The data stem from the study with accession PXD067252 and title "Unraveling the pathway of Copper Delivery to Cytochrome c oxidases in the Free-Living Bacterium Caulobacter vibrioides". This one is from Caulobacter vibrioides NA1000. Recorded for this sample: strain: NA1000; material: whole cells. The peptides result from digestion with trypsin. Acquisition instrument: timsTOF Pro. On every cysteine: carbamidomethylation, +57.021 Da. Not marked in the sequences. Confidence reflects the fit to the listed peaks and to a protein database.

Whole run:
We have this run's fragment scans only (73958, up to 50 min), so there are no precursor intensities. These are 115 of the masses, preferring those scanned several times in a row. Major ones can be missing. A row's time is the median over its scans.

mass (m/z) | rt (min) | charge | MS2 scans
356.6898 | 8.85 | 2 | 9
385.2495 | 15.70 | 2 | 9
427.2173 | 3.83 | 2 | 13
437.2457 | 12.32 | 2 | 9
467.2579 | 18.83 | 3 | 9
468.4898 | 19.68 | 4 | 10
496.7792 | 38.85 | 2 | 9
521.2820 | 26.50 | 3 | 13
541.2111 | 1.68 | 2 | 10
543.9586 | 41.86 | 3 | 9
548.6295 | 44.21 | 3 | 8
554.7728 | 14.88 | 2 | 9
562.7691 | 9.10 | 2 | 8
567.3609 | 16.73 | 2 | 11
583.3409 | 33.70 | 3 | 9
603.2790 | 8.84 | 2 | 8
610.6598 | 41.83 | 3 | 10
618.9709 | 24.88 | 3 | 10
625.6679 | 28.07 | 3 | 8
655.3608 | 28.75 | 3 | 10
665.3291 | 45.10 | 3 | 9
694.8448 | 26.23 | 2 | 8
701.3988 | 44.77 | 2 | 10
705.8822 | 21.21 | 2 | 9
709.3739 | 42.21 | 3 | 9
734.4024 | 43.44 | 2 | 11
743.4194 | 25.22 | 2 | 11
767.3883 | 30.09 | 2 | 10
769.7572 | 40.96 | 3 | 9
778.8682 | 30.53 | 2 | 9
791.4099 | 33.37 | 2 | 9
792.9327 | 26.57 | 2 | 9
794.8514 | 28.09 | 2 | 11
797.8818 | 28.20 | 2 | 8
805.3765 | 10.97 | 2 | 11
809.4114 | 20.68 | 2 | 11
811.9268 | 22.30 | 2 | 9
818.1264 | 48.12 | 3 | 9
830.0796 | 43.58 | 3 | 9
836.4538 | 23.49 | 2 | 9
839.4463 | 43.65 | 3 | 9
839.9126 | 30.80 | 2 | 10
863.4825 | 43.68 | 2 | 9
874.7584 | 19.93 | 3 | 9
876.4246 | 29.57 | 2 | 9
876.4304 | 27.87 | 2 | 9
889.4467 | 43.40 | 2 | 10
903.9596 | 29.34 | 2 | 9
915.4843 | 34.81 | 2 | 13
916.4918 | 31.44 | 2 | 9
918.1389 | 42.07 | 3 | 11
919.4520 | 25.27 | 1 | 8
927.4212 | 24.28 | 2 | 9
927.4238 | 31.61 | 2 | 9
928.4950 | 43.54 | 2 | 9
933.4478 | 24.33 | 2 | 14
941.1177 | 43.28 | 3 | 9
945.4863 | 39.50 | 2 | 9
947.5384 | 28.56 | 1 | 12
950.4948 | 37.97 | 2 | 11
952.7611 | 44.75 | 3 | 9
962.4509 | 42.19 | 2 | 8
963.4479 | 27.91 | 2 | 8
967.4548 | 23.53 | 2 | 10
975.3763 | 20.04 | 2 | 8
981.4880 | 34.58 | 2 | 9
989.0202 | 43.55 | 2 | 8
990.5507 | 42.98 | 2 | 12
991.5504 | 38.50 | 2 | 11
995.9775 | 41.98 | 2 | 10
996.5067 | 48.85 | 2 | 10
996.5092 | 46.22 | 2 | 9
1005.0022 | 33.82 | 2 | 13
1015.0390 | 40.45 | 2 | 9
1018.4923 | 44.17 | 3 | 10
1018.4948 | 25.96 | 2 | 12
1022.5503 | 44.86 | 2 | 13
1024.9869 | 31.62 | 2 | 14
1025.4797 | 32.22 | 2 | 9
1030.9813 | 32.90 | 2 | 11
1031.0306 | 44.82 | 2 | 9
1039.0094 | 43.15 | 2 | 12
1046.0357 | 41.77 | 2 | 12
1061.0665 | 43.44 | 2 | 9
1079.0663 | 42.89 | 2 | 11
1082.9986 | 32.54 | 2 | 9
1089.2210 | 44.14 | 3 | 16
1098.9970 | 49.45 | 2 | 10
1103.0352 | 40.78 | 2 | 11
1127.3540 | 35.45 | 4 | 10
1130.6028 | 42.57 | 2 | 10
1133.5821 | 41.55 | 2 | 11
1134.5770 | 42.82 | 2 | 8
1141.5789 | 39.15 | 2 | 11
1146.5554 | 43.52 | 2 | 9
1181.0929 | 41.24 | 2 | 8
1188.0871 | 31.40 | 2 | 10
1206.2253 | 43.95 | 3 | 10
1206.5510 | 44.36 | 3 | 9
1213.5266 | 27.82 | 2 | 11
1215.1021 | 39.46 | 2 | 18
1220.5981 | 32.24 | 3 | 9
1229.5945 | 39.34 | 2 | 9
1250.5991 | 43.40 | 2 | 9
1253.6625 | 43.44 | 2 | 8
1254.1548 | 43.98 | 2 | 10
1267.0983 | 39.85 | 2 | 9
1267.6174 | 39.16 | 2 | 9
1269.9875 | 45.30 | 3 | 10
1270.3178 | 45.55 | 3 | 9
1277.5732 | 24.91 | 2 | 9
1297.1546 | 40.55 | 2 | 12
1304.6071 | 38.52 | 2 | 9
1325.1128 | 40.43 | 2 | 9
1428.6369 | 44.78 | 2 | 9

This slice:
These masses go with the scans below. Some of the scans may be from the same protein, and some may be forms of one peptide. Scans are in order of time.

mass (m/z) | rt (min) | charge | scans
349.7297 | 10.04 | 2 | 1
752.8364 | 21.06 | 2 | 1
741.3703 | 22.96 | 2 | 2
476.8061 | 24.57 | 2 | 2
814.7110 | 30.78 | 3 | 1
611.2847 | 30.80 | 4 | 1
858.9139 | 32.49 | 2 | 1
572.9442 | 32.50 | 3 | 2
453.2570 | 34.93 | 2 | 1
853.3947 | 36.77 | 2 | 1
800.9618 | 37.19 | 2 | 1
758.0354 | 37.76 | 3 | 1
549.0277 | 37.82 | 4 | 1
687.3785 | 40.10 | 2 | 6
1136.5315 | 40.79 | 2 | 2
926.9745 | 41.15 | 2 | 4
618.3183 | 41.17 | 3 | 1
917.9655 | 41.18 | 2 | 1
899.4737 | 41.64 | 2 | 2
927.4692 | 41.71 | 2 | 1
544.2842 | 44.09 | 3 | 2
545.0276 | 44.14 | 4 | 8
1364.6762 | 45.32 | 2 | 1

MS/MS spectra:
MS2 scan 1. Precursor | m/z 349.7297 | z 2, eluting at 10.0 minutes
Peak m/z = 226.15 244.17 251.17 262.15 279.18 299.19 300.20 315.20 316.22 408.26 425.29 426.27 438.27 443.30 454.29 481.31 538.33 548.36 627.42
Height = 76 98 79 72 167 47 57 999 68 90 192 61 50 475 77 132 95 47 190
Peptide: AAIKPAK [95%]
Fragment assignments:
ion	m/z
internal KP	226.15
y3	315.20
y4-H2O	425.29
y4-NH3	426.27
y4	443.30
b5	481.31
y6	627.42

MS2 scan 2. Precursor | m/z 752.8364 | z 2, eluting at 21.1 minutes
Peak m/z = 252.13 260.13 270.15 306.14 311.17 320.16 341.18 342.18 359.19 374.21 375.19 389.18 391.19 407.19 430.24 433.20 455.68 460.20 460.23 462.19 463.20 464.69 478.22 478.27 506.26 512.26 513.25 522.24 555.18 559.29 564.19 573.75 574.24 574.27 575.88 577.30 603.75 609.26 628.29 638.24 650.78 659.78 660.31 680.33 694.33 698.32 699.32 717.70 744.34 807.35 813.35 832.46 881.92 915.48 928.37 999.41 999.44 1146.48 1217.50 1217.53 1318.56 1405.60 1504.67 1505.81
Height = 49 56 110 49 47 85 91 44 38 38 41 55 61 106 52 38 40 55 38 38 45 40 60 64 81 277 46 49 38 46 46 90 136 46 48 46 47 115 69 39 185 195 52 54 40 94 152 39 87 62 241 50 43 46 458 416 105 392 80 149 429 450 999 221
Peptide: VSTAFADDADHAQ(deam)R [90%]
Fragment assignments:
ion	m/z
b3-H2O	270.15
b4-H2O	341.18
b4	359.19
y3	375.19
internal TAFA	391.19
y8-H2O^2	455.68
y8^2	464.69
a5	478.27
b5	506.26
y4	512.26
b6-H2O	559.29
y10^2	573.75
b6	577.30
y11^2	609.26
y12-H2O^2	650.78
y12^2	659.78
y6	698.32
parent-NH3^2	744.34
b8	807.35
y7	813.35
y8	928.37
y9	999.41
y10	1146.48
y11	1217.53
y12	1318.56
y13	1405.60
parent	1504.67

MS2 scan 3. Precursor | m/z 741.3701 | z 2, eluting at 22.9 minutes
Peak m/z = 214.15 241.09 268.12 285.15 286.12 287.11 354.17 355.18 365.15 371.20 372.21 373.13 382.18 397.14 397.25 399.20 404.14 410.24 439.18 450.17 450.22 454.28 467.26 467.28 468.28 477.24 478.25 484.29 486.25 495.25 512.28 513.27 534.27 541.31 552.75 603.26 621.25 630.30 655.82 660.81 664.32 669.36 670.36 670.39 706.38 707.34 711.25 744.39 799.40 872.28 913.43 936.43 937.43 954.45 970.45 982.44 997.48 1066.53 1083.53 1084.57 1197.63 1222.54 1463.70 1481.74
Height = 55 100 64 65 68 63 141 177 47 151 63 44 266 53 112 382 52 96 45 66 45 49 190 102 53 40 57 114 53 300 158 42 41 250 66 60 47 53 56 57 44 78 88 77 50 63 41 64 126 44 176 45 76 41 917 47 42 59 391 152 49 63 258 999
Peptide: GGGNLLGDEQSGHIK [99%]
Fragment assignments:
ion	m/z
b4	286.12
a5	371.20
internal DEQ	373.13
b5-NH3	382.18
y3	397.25
b5	399.20
y4	454.28
a6	484.29
b6-NH3	495.25
b6	512.28
y5	541.31
b13-NH3^2	603.26
y6	669.36
y8	913.43
y9	970.45
y10-NH3	1066.53
y10	1083.53
b13	1222.54
parent	1481.74

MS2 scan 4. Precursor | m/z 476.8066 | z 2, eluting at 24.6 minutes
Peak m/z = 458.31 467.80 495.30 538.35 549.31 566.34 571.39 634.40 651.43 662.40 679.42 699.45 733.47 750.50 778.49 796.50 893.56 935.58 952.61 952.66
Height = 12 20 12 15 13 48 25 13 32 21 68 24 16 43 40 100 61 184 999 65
Peptide: RPQLALVR [99%]
Fragment assignments:
ion	m/z
y4	458.31
parent-H2O^2	467.80
b4	495.30
a5	538.35
b5-NH3	549.31
b5	566.34
y5	571.39
a6	651.43
b6-NH3	662.40
b6	679.42
y6	699.45
a7	750.50
b7	778.49
y7	796.50
parent	952.61

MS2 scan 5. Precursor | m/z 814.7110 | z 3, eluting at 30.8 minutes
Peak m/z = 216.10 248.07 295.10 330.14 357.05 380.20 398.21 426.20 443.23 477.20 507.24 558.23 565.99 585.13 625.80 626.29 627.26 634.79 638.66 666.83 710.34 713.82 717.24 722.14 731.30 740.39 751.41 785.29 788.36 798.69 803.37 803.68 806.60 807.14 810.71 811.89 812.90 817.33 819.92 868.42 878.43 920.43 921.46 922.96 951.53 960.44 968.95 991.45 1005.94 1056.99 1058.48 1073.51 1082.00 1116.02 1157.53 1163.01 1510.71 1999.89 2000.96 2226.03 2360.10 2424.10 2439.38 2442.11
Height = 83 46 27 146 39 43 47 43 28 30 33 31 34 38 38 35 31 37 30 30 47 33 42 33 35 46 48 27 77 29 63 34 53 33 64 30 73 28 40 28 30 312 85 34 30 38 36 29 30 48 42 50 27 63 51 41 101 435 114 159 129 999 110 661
Peptide: QSNLCSEIM(ox)LHTGTDHLGQER [90%]
Fragment assignments:
ion	m/z
b2	216.10
b3	330.14
b4-NH3	426.20
b4	443.23
internal SEIM(ox)	477.20
y11^2	625.80
y15-NH3^2	868.42
y16^2	920.43
y17-H2O^2	991.45
b18^2	1005.94
y18^2	1056.99
y20^2	1157.53
y13	1510.71
y17	1999.89
parent	2442.11

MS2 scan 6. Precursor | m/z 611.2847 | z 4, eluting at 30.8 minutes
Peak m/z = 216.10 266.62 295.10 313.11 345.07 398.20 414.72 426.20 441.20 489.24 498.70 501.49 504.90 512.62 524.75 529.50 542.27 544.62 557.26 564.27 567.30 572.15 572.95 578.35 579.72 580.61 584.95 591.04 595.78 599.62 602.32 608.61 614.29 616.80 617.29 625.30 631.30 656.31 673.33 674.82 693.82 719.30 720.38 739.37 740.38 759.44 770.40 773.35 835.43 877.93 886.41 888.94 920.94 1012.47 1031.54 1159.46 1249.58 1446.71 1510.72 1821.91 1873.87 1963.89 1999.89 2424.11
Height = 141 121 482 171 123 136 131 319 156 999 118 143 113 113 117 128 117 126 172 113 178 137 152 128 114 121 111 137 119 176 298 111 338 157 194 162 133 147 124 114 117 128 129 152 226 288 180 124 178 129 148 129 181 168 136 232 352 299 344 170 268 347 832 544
The same neutral mass as scan 5, at another charge and at about the same time. Shared peaks include scan 5's b2, y13 and y17.
Peptide: QSNLCSEIM(ox)LHTGTDHLGQER [90%]
Fragment assignments:
ion	m/z
b2	216.10
b3-NH3	313.11
b4-NH3	426.20
y4	489.24
y10^2	557.26
y15^3	584.95
y5	602.32
y11-H2O^2	616.80
y11-NH3^2	617.29
y12-H2O^2	673.33
y6	739.37
y9	1012.47
y13-CH4SO	1446.71
y13	1510.72
y17	1999.89

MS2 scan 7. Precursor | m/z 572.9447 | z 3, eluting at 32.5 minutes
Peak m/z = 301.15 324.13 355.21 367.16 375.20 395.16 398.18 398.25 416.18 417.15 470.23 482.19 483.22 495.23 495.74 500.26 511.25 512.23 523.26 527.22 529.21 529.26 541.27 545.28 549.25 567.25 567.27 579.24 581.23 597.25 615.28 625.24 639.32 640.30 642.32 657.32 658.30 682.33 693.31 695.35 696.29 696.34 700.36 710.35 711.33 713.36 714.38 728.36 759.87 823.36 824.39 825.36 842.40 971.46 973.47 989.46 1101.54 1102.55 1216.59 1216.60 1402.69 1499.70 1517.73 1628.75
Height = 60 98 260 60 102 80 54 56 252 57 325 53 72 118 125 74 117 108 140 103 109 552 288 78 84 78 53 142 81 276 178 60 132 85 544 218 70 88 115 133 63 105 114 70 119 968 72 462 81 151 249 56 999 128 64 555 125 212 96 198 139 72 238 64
Peptide: AQDSVNLFEATADHAK [99%]
Fragment assignments:
ion	m/z
internal SVN	301.15
internal ADH	324.13
y3	355.21
internal NLF	375.20
internal DSVN	416.18
y4	470.23
b5-H2O	483.22
y9^2	495.23
y9^2 isotope	495.74
y5-H2O	523.26
y5	541.27
parent-NH3^3	567.27
b6-H2O	597.25
b6	615.28
y6	642.32
y7-H2O	695.35
y7-NH3	696.34
a7	700.36
b7-H2O	710.35
b7-NH3	711.33
y7	713.36
b7	728.36
y8-H2O	824.39
y8-NH3	825.36
y8	842.40
y9-H2O	971.46
y9	989.46
y10	1102.55
y11	1216.60
y13	1402.69
b14	1499.70
y14	1517.73
y15-NH3	1628.75

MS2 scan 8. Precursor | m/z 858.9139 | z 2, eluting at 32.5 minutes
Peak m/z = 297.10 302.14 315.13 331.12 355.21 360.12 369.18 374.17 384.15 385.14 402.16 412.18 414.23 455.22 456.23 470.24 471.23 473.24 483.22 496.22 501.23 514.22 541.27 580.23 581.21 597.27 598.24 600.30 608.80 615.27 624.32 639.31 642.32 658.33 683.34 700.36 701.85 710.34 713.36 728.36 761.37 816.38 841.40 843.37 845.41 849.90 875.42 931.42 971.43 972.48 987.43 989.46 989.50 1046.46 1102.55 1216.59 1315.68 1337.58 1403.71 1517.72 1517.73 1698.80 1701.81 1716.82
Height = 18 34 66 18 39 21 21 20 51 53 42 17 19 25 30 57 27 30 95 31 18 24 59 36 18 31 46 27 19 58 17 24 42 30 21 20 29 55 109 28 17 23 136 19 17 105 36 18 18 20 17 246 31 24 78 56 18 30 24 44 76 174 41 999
Same neutral mass as scan 7, in a different charge state and at about the same time. Shared peaks include that scan's y4, y5, y6, y7, y9, y10, y11 and y14.
Peptide: AQDSVNLFEATADHAK [99%]
Fragment assignments:
ion	m/z
internal DSV	302.14
b3	315.13
y3	355.21
a4	374.17
b4-H2O	384.15
b4-NH3	385.14
b4	402.16
y4	470.24
a5	473.24
b5-H2O	483.22
b5	501.23
y5	541.27
b6-H2O	597.27
b6-NH3	598.24
y11-NH3^2	600.30
y11^2	608.80
b6	615.27
y6	642.32
y12^2	658.33
a7	700.36
y13^2	701.85
b7-H2O	710.34
y7	713.36
b7	728.36
parent-H2O^2	849.90
b8	875.42
b9-NH3	987.43
y9	989.46
y10	1102.55
y11	1216.59
y12	1315.68
y14	1517.72
parent	1716.82

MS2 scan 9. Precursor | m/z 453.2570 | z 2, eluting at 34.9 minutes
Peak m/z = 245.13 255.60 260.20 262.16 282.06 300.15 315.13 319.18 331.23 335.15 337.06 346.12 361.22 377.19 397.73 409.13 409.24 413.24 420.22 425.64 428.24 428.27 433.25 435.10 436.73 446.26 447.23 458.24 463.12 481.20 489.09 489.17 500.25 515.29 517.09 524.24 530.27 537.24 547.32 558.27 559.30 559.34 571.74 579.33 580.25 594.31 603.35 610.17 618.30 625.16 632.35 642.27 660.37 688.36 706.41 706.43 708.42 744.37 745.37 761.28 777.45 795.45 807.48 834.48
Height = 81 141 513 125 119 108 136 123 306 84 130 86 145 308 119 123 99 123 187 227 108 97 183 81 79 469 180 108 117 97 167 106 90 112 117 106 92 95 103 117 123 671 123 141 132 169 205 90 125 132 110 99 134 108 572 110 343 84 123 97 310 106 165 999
Peptide: AGAFIDALK [99%]
Fragment assignments:
ion	m/z
y2	260.20
y3	331.23
internal IDAL	413.24
y4-H2O	428.24
y4	446.26
y5	559.34
y6	706.41
y7	777.45
y8	834.48

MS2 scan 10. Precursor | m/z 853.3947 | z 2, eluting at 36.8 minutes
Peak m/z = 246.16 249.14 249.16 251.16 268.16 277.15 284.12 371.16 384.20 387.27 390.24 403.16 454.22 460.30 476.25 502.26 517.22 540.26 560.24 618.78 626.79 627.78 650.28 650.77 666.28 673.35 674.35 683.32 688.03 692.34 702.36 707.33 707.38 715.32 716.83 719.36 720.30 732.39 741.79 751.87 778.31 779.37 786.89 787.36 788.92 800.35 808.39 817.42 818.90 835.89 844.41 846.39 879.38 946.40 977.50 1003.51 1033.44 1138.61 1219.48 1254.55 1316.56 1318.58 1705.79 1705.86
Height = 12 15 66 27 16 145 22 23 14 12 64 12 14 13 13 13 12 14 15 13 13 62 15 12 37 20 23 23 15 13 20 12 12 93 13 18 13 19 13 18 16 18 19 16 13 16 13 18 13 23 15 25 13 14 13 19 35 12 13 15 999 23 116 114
Peptide: YLLPGESYQDM(ox)FAR [90%]
Fragment assignments:
ion	m/z
a2	249.16
internal LPG	268.16
b2	277.15
internal PGE	284.12
b3	390.24
y8^2	517.22
y4	540.26
y11-NH3^2	650.28
b6	673.35
y12-CH4SO^2	683.32
y12^2	715.32
y7	946.40
y8	1033.44
y10	1219.48
y11	1316.56
parent	1705.79

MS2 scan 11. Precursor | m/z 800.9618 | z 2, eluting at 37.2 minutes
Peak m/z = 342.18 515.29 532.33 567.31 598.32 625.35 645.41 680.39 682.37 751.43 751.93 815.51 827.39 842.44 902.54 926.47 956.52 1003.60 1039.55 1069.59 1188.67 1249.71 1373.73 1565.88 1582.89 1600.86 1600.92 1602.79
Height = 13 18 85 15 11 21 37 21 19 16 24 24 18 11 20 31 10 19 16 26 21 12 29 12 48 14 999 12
Peptide: VKGQGQTSGIIPFIR [99%]
Fragment assignments:
ion	m/z
y4-NH3	515.29
y4	532.33
b6	598.32
y5	645.41
y14^2	751.43
y14^2 isotope	751.93
y7	815.51
y8	902.54
b10	956.52
y9	1003.60
b11	1069.59
y11	1188.67
y13	1373.73
parent	1600.92

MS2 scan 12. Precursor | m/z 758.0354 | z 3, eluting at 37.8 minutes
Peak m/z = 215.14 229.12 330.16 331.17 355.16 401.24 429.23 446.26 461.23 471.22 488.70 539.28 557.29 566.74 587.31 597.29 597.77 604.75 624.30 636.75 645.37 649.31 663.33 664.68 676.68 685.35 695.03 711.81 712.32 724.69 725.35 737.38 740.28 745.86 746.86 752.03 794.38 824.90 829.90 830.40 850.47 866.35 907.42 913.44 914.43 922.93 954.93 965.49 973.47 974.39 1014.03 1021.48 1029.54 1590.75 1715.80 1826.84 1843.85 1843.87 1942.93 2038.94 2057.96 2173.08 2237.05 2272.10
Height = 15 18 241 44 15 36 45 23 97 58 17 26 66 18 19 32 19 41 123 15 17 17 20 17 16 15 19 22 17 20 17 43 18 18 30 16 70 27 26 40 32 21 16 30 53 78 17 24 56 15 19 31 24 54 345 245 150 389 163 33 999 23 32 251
Peptide: TLDVQGAPHDCLDLLYGGEAK [99%]
Fragment assignments:
ion	m/z
b2	215.14
b3	330.16
b4	429.23
y5	461.23
b5-H2O	539.28
b5	557.29
b6-NH3	597.29
b11^2	597.77
y6	624.30
b7	685.35
b13^2	711.81
y7	737.38
y13^2	745.86
parent-H2O^3	752.03
y14^2	794.38
b15^2	824.90
y15^2	829.90
y15^2 isotope	830.40
y8	850.47
y17-H2O^2	913.44
b18-NH3^2	954.93
y9	965.49
y16	1715.80
y17-NH3	1826.84
y17	1843.87
y18	1942.93
y19	2057.96
parent	2272.10

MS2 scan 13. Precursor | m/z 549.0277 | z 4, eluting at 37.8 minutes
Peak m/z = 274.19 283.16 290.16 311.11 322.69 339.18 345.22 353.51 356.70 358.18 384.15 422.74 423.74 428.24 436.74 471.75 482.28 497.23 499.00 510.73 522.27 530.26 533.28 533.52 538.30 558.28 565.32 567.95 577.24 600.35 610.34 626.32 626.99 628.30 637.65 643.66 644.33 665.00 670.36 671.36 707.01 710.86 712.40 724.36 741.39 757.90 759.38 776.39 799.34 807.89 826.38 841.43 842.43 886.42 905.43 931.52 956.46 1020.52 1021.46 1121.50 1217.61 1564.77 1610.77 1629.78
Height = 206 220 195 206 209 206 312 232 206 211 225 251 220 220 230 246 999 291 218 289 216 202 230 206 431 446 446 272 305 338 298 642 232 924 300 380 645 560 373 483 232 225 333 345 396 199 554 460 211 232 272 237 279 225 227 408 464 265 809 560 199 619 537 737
Peptide: SLNLHHGLSITDEFM(ox)HAVR [99%]
Fragment assignments:
ion	m/z
y2	274.19
b5^2	283.16
y3	345.22
b8^2	436.74
y4	482.28
y17^4	499.00
y8^2	510.73
b14^3	522.27
b5	565.32
y16^3	626.99
y17^3	665.00
b7-H2O	741.39
b7	759.38
y6	776.39
y7-CH4SO	841.43
y7	905.43
y8-CH4SO	956.46
y9	1121.50
b14	1564.77
y14-H2O	1610.77

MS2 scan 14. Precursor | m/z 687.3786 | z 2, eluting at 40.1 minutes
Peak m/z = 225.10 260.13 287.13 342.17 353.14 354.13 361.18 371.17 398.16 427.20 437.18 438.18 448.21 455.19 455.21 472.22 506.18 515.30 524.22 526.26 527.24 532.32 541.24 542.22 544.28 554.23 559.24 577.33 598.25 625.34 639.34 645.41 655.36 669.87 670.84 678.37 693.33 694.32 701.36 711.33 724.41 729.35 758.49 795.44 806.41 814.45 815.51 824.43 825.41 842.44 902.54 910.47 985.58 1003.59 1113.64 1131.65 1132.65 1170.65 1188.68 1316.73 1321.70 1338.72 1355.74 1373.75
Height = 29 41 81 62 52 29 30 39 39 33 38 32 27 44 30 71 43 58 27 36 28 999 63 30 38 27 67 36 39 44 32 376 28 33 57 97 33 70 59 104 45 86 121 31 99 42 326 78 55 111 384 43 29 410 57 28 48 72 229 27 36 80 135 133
Against scan 11, this peptide measures about 227.17 Da lighter. Shared peaks include that scan's y4, y5, y7, y8, y9 and y11. Moved by the same mass: scan 11's b6 to 371.17 (b4 here), b10 to 729.35 (b8 here), b11 to 842.44 (b9 here).
Peptide: GQGQTSGIIPFIR [99%]
Fragment assignments:
ion	m/z
b3-H2O	225.10
b4	371.17
b5-NH3	455.19
b5	472.22
y4-NH3	515.30
y4	532.32
b6-H2O	541.24
b6-NH3	542.22
b6	559.24
b7-H2O	598.25
y5	645.41
parent-H2O^2	678.37
a8	701.36
b8-H2O	711.33
b8	729.35
y6	758.49
y7	815.51
b9-H2O	824.43
b9-NH3	825.41
b9	842.44
y8	902.54
y9-H2O	985.58
y9	1003.59
y10-H2O	1113.64
y10	1131.65
y11-H2O	1170.65
y11	1188.68
y12	1316.73
parent	1373.75

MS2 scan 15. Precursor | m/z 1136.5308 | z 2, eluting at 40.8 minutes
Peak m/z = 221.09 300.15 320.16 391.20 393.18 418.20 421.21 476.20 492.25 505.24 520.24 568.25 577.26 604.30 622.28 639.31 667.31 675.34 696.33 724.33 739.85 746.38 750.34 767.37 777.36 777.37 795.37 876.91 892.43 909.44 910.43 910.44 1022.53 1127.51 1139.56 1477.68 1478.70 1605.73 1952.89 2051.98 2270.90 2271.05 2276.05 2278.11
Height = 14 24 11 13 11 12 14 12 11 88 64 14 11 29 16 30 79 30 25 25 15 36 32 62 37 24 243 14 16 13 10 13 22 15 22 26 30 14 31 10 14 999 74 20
Peptide: GYVAEFGAPGDDALYAAVSEGGR [99%]
Fragment assignments:
ion	m/z
b2	221.09
b3	320.16
b4	391.20
y5	505.24
b5	520.24
y6	604.30
a6	639.31
b6	667.31
y7	675.34
a7	696.33
b7	724.33
y8	746.38
a8	767.37
b8-H2O	777.36
b8	795.37
y18^2	876.91
b9	892.43
y9	909.44
y9 isotope	910.44
y10	1022.53
parent-H2O^2	1127.51
y15	1477.68
y17	1605.73
y20	1952.89
y21	2051.98

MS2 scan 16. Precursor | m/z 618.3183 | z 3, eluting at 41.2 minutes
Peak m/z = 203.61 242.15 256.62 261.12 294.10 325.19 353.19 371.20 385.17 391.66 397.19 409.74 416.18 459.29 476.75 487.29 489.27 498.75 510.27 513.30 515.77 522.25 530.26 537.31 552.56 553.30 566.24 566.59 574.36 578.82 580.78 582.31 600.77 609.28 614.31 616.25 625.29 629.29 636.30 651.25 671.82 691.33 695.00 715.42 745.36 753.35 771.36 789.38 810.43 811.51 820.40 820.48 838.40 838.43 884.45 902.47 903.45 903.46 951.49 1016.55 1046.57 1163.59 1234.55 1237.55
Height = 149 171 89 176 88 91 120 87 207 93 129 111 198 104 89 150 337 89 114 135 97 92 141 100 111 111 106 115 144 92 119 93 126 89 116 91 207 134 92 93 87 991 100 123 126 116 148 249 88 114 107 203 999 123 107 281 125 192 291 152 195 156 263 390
Peptide: LQTGEPYLIFSDTVNR [90%]
Fragment assignments:
ion	m/z
b2	242.15
b3-H2O	325.19
y3-NH3	371.20
internal QTGE	416.18
internal PYLI	487.29
y4	489.27
internal YLIF	537.31
b6-NH3	609.28
y10^2	614.31
y6	691.33
b7-H2O	771.36
b7	789.38
y7-H2O	820.40
y7	838.40
b8-H2O	884.45
b8	902.47
y8	951.49
y9-H2O	1046.57

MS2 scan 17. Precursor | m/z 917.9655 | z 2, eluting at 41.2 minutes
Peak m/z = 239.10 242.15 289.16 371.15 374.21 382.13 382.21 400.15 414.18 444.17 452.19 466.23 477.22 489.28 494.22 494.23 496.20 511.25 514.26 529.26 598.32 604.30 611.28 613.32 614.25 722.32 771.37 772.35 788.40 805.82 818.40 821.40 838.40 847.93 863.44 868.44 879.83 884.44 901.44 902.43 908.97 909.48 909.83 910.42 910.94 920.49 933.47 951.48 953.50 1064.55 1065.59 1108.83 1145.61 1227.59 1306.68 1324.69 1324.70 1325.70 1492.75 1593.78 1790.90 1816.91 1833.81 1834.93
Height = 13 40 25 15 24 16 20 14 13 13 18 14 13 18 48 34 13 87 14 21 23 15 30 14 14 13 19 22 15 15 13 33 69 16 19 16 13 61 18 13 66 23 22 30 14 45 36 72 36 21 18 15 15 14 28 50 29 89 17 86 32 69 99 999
Compared with scan 16, the neutral mass is about 18.02 Da lighter. Shared peaks include scan 16's b2, y4, y7 and y8. Moved by the same mass: scan 16's b7 to 771.37, b8 to 884.44.
Peptide: LQTGE(-h2o)PYLIFSDTVNR [55%]; else LQT(-h2o)GEPYLIFSDTVNR [35%]
Fragment assignments under the best match:
ion	m/z
b2	242.15
y2	289.16
b4-H2O	382.21
y4	489.28
b5-NH3	494.23
b5	511.25
y5	604.30
b7	771.37
y14-H2O^2	788.40
y7-NH3	821.40
y7	838.40
b8	884.44
parent-H2O^2	908.97
y8-H2O	933.47
y8	951.48
y9	1064.55
y11-H2O	1306.68
y11	1324.69
y13	1492.75
y14	1593.78
parent	1834.93

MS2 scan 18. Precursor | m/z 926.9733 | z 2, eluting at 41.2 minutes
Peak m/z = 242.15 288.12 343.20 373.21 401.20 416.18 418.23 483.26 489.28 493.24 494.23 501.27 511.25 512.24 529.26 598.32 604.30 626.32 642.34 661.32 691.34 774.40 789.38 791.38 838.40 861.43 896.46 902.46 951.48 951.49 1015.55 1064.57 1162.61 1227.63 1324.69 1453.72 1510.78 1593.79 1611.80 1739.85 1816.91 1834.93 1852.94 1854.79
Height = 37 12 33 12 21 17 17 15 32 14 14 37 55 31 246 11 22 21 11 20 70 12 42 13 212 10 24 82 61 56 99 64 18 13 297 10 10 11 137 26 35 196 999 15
Same neutral mass as scan 16, at another charge and at about the same time. Recurring here: scan 16's b2, b7, b8, y4, y6, y7 and y8.
Peptide: LQTGEPYLIFSDTVNR [99%]
Fragment assignments:
ion	m/z
b2	242.15
internal TGE	288.12
b3	343.20
internal QTGE	416.18
y4	489.28
a5	501.27
b5-H2O	511.25
b5-NH3	512.24
b5	529.26
a6	598.32
y5	604.30
b6	626.32
y6	691.34
b7	789.38
y7	838.40
y15-H2O^2	861.43
b8	902.46
y8	951.49
b9	1015.55
y9	1064.57
b10	1162.61
y10	1227.63
y11	1324.69
y12	1453.72
y14-H2O	1593.79
y14	1611.80
y15	1739.85
parent	1852.94

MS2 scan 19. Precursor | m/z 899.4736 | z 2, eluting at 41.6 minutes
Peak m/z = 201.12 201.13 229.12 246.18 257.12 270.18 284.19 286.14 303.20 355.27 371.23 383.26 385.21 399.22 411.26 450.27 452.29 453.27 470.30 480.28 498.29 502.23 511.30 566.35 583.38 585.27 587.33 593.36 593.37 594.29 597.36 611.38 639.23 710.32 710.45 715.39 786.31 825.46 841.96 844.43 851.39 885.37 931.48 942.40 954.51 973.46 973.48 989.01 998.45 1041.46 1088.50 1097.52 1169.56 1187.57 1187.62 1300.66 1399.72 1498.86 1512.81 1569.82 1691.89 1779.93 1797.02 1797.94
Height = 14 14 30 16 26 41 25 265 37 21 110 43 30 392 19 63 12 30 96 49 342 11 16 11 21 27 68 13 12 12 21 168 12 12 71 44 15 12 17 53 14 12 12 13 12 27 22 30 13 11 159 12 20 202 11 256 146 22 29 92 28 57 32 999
Peptide: DLGLVIVDEEQHFGVK [99%]
Fragment assignments:
ion	m/z
a2	201.12
b2	229.12
y2	246.18
internal GLV	270.18
b3	286.14
y3	303.20
a4	371.23
internal LGLV	383.26
b4	399.22
y4	450.27
a5	470.30
b5-H2O	480.28
b5	498.29
a6	583.38
y5	587.33
b6-H2O	593.37
y10^2	594.29
b6	611.38
b7	710.45
y6	715.39
b8	825.46
y15^2	841.96
y7	844.43
b9	954.51
y8	973.48
y9	1088.50
y10-H2O	1169.56
y10	1187.57
y11	1300.66
y12	1399.72
y13	1512.81
y14	1569.82
parent	1797.94

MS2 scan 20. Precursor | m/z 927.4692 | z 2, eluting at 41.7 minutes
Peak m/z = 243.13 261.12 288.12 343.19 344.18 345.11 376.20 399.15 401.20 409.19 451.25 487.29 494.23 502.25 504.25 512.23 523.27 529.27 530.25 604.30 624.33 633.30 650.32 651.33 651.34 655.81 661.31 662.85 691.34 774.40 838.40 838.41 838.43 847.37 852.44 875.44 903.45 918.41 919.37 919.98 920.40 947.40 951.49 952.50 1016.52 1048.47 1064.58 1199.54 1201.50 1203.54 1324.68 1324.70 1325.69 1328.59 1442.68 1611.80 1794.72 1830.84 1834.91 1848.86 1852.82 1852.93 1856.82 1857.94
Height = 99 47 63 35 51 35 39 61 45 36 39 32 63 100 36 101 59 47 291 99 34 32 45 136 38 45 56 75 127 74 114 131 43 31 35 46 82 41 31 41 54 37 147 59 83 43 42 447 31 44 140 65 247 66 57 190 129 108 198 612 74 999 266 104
Against scan 16, this peptide measures about 0.99 Da heavier. Shared peaks include that scan's y6, y7 and y8. Shifted by that mass: scan 16's b8 to 903.45.
Peptide: LQ(deam)TGEPYLIFSDTVNR [98%]
Fragment assignments:
ion	m/z
b2	243.13
b3	344.18
b4	401.20
internal PYLI	487.29
a5	502.25
b5-H2O	512.23
b5	530.25
y5	604.30
y11^2	662.85
y6	691.34
y7	838.41
b8	903.45
y8	951.49
b9	1016.52
y9	1064.58
y11	1324.70
y14	1611.80

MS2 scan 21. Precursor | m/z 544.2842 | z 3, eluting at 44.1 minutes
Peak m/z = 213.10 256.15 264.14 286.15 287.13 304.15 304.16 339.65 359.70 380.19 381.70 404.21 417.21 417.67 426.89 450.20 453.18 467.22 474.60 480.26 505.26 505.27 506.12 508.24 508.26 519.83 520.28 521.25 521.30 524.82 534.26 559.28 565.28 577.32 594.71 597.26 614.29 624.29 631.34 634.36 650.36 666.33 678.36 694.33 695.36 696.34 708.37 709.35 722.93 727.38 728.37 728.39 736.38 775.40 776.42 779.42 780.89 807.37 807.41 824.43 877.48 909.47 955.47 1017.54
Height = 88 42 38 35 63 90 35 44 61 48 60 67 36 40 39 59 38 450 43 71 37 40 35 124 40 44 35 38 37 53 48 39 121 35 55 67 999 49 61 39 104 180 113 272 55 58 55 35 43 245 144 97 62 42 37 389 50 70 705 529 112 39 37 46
Peptide: AGLEHWLPLFYER [99%]
Fragment assignments:
ion	m/z
y2-H2O	286.15
y2-NH3	287.13
y2	304.16
internal LEH	380.19
b7^2	404.21
y3-NH3	450.20
y3	467.22
a5	480.26
b5	508.26
y4-NH3	597.26
y4	614.29
a6	666.33
b6	694.33
y10^2	695.36
y5	727.38
a7	779.42
b7	807.41
y6	824.43
b9	1017.54

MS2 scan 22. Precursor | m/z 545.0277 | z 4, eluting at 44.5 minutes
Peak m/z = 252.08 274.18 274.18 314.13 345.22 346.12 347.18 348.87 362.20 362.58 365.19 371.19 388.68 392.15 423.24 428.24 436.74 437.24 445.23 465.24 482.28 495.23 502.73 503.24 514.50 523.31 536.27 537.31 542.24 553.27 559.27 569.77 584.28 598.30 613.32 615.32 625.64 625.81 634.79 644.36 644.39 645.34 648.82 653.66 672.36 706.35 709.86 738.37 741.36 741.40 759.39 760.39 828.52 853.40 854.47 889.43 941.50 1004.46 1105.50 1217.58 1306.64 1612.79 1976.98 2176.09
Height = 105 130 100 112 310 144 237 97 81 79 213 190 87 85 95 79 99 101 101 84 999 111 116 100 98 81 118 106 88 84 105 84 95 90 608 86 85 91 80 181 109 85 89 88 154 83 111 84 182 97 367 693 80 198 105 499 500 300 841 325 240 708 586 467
Against scan 13, the neutral mass is about 16.00 Da lighter. The peaks in common include that scan's b7, b8^2, y2, y3 and y4. Moved by the same mass, divided by the ion's charge: that scan's y6 to 760.39, y7 to 889.43, y8^2 to 502.73, y9 to 1105.50.
Peptide: SLNLHHGLSITDEFMHAVR [99%]
Fragment assignments:
ion	m/z
y2	274.18
y3	345.22
internal TDE	346.12
internal NLH	365.19
b7-H2O^2	371.19
b8^2	436.74
internal LHHG	445.23
y4	482.28
y8^2	502.73
y5	613.32
y12^2	709.86
y13^2	738.37
b7	759.39
y6	760.39
b8-H2O	854.47
y7	889.43
b9-H2O	941.50
y8	1004.46
y9	1105.50
y14	1612.79
y17	1976.98

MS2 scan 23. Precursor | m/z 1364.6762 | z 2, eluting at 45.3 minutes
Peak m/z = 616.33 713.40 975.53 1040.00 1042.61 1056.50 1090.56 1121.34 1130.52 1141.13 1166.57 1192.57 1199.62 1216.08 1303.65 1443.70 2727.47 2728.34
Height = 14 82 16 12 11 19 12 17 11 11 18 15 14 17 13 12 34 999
Peptide: GWSPQINTGAAVMIPDDYVPDLNVR [60%]
Fragment assignments:
ion	m/z
y6	713.40
y8	975.53
y9	1090.56
y22^2	1199.62
parent	2728.34

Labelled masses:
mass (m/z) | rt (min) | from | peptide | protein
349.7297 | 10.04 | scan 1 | AAIKPAK | Ribonucleoside-diphosphate reductase (A0A0H3CC10)
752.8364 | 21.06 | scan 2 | VSTAFADDADHAQ(deam)R | Ribonucleoside-diphosphate reductase (A0A0H3CC10)
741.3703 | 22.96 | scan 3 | GGGNLLGDEQSGHIK | mfd
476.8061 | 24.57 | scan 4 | RPQLALVR | Ribonucleoside-diphosphate reductase (A0A0H3CC10)
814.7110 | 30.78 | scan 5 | QSNLCSEIM(ox)LHTGTDHLGQER | Ribonucleoside-diphosphate reductase (A0A0H3CC10)
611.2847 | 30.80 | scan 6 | QSNLCSEIM(ox)LHTGTDHLGQER | Ribonucleoside-diphosphate reductase (A0A0H3CC10)
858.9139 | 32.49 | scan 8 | AQDSVNLFEATADHAK | mfd
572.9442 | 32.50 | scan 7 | AQDSVNLFEATADHAK | mfd
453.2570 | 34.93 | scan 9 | AGAFIDALK | mfd
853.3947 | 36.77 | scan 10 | YLLPGESYQDM(ox)FAR | Ribonucleoside-diphosphate reductase (A0A0H3CC10)
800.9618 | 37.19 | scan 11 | VKGQGQTSGIIPFIR | Ribonucleoside-diphosphate reductase (A0A0H3CC10)
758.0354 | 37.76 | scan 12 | TLDVQGAPHDCLDLLYGGEAK | mfd
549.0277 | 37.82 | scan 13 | SLNLHHGLSITDEFM(ox)HAVR | Ribonucleoside-diphosphate reductase (A0A0H3CC10)
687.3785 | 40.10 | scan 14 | GQGQTSGIIPFIR | Ribonucleoside-diphosphate reductase (A0A0H3CC10)
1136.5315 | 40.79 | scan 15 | GYVAEFGAPGDDALYAAVSEGGR | mfd
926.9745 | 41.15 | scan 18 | LQTGEPYLIFSDTVNR | Ribonucleoside-diphosphate reductase (A0A0H3CC10)
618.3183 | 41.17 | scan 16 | LQTGEPYLIFSDTVNR | Ribonucleoside-diphosphate reductase (A0A0H3CC10)
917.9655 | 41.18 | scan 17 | LQTGE(-h2o)PYLIFSDTVNR (site uncertain) | Ribonucleoside-diphosphate reductase (A0A0H3CC10)
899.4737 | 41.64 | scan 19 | DLGLVIVDEEQHFGVK | mfd
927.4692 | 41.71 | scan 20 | LQ(deam)TGEPYLIFSDTVNR | Ribonucleoside-diphosphate reductase (A0A0H3CC10)
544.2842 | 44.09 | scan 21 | AGLEHWLPLFYER | mfd
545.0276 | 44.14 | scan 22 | SLNLHHGLSITDEFMHAVR | Ribonucleoside-diphosphate reductase (A0A0H3CC10)
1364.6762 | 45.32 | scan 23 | GWSPQINTGAAVMIPDDYVPDLNVR (uncertain) | mfd, if the peptide is right

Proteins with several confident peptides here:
- Scans 1, 2, 4, 5, 6, 10, 11, 13, 14, 16, 17, 18, 20 and 22: 9 peptides of Ribonucleoside-diphosphate reductase (CCNA_03607, A0A0H3CC10). These scans cover residues 20-34, 58-85, 158-172, 219-237, 270-285 and 300-320 of its 627 residues.
- Scans 3, 7, 8, 9, 12, 15, 19 and 21: 7 peptides of Transcription-repair-coupling factor (mfd, A0A0H3C9F5). These scans cover residues 50-58, 233-255, 257-269, 369-384, 504-524, 728-743 and 960-974 of its 1155 residues. Scan 23 may belong here too.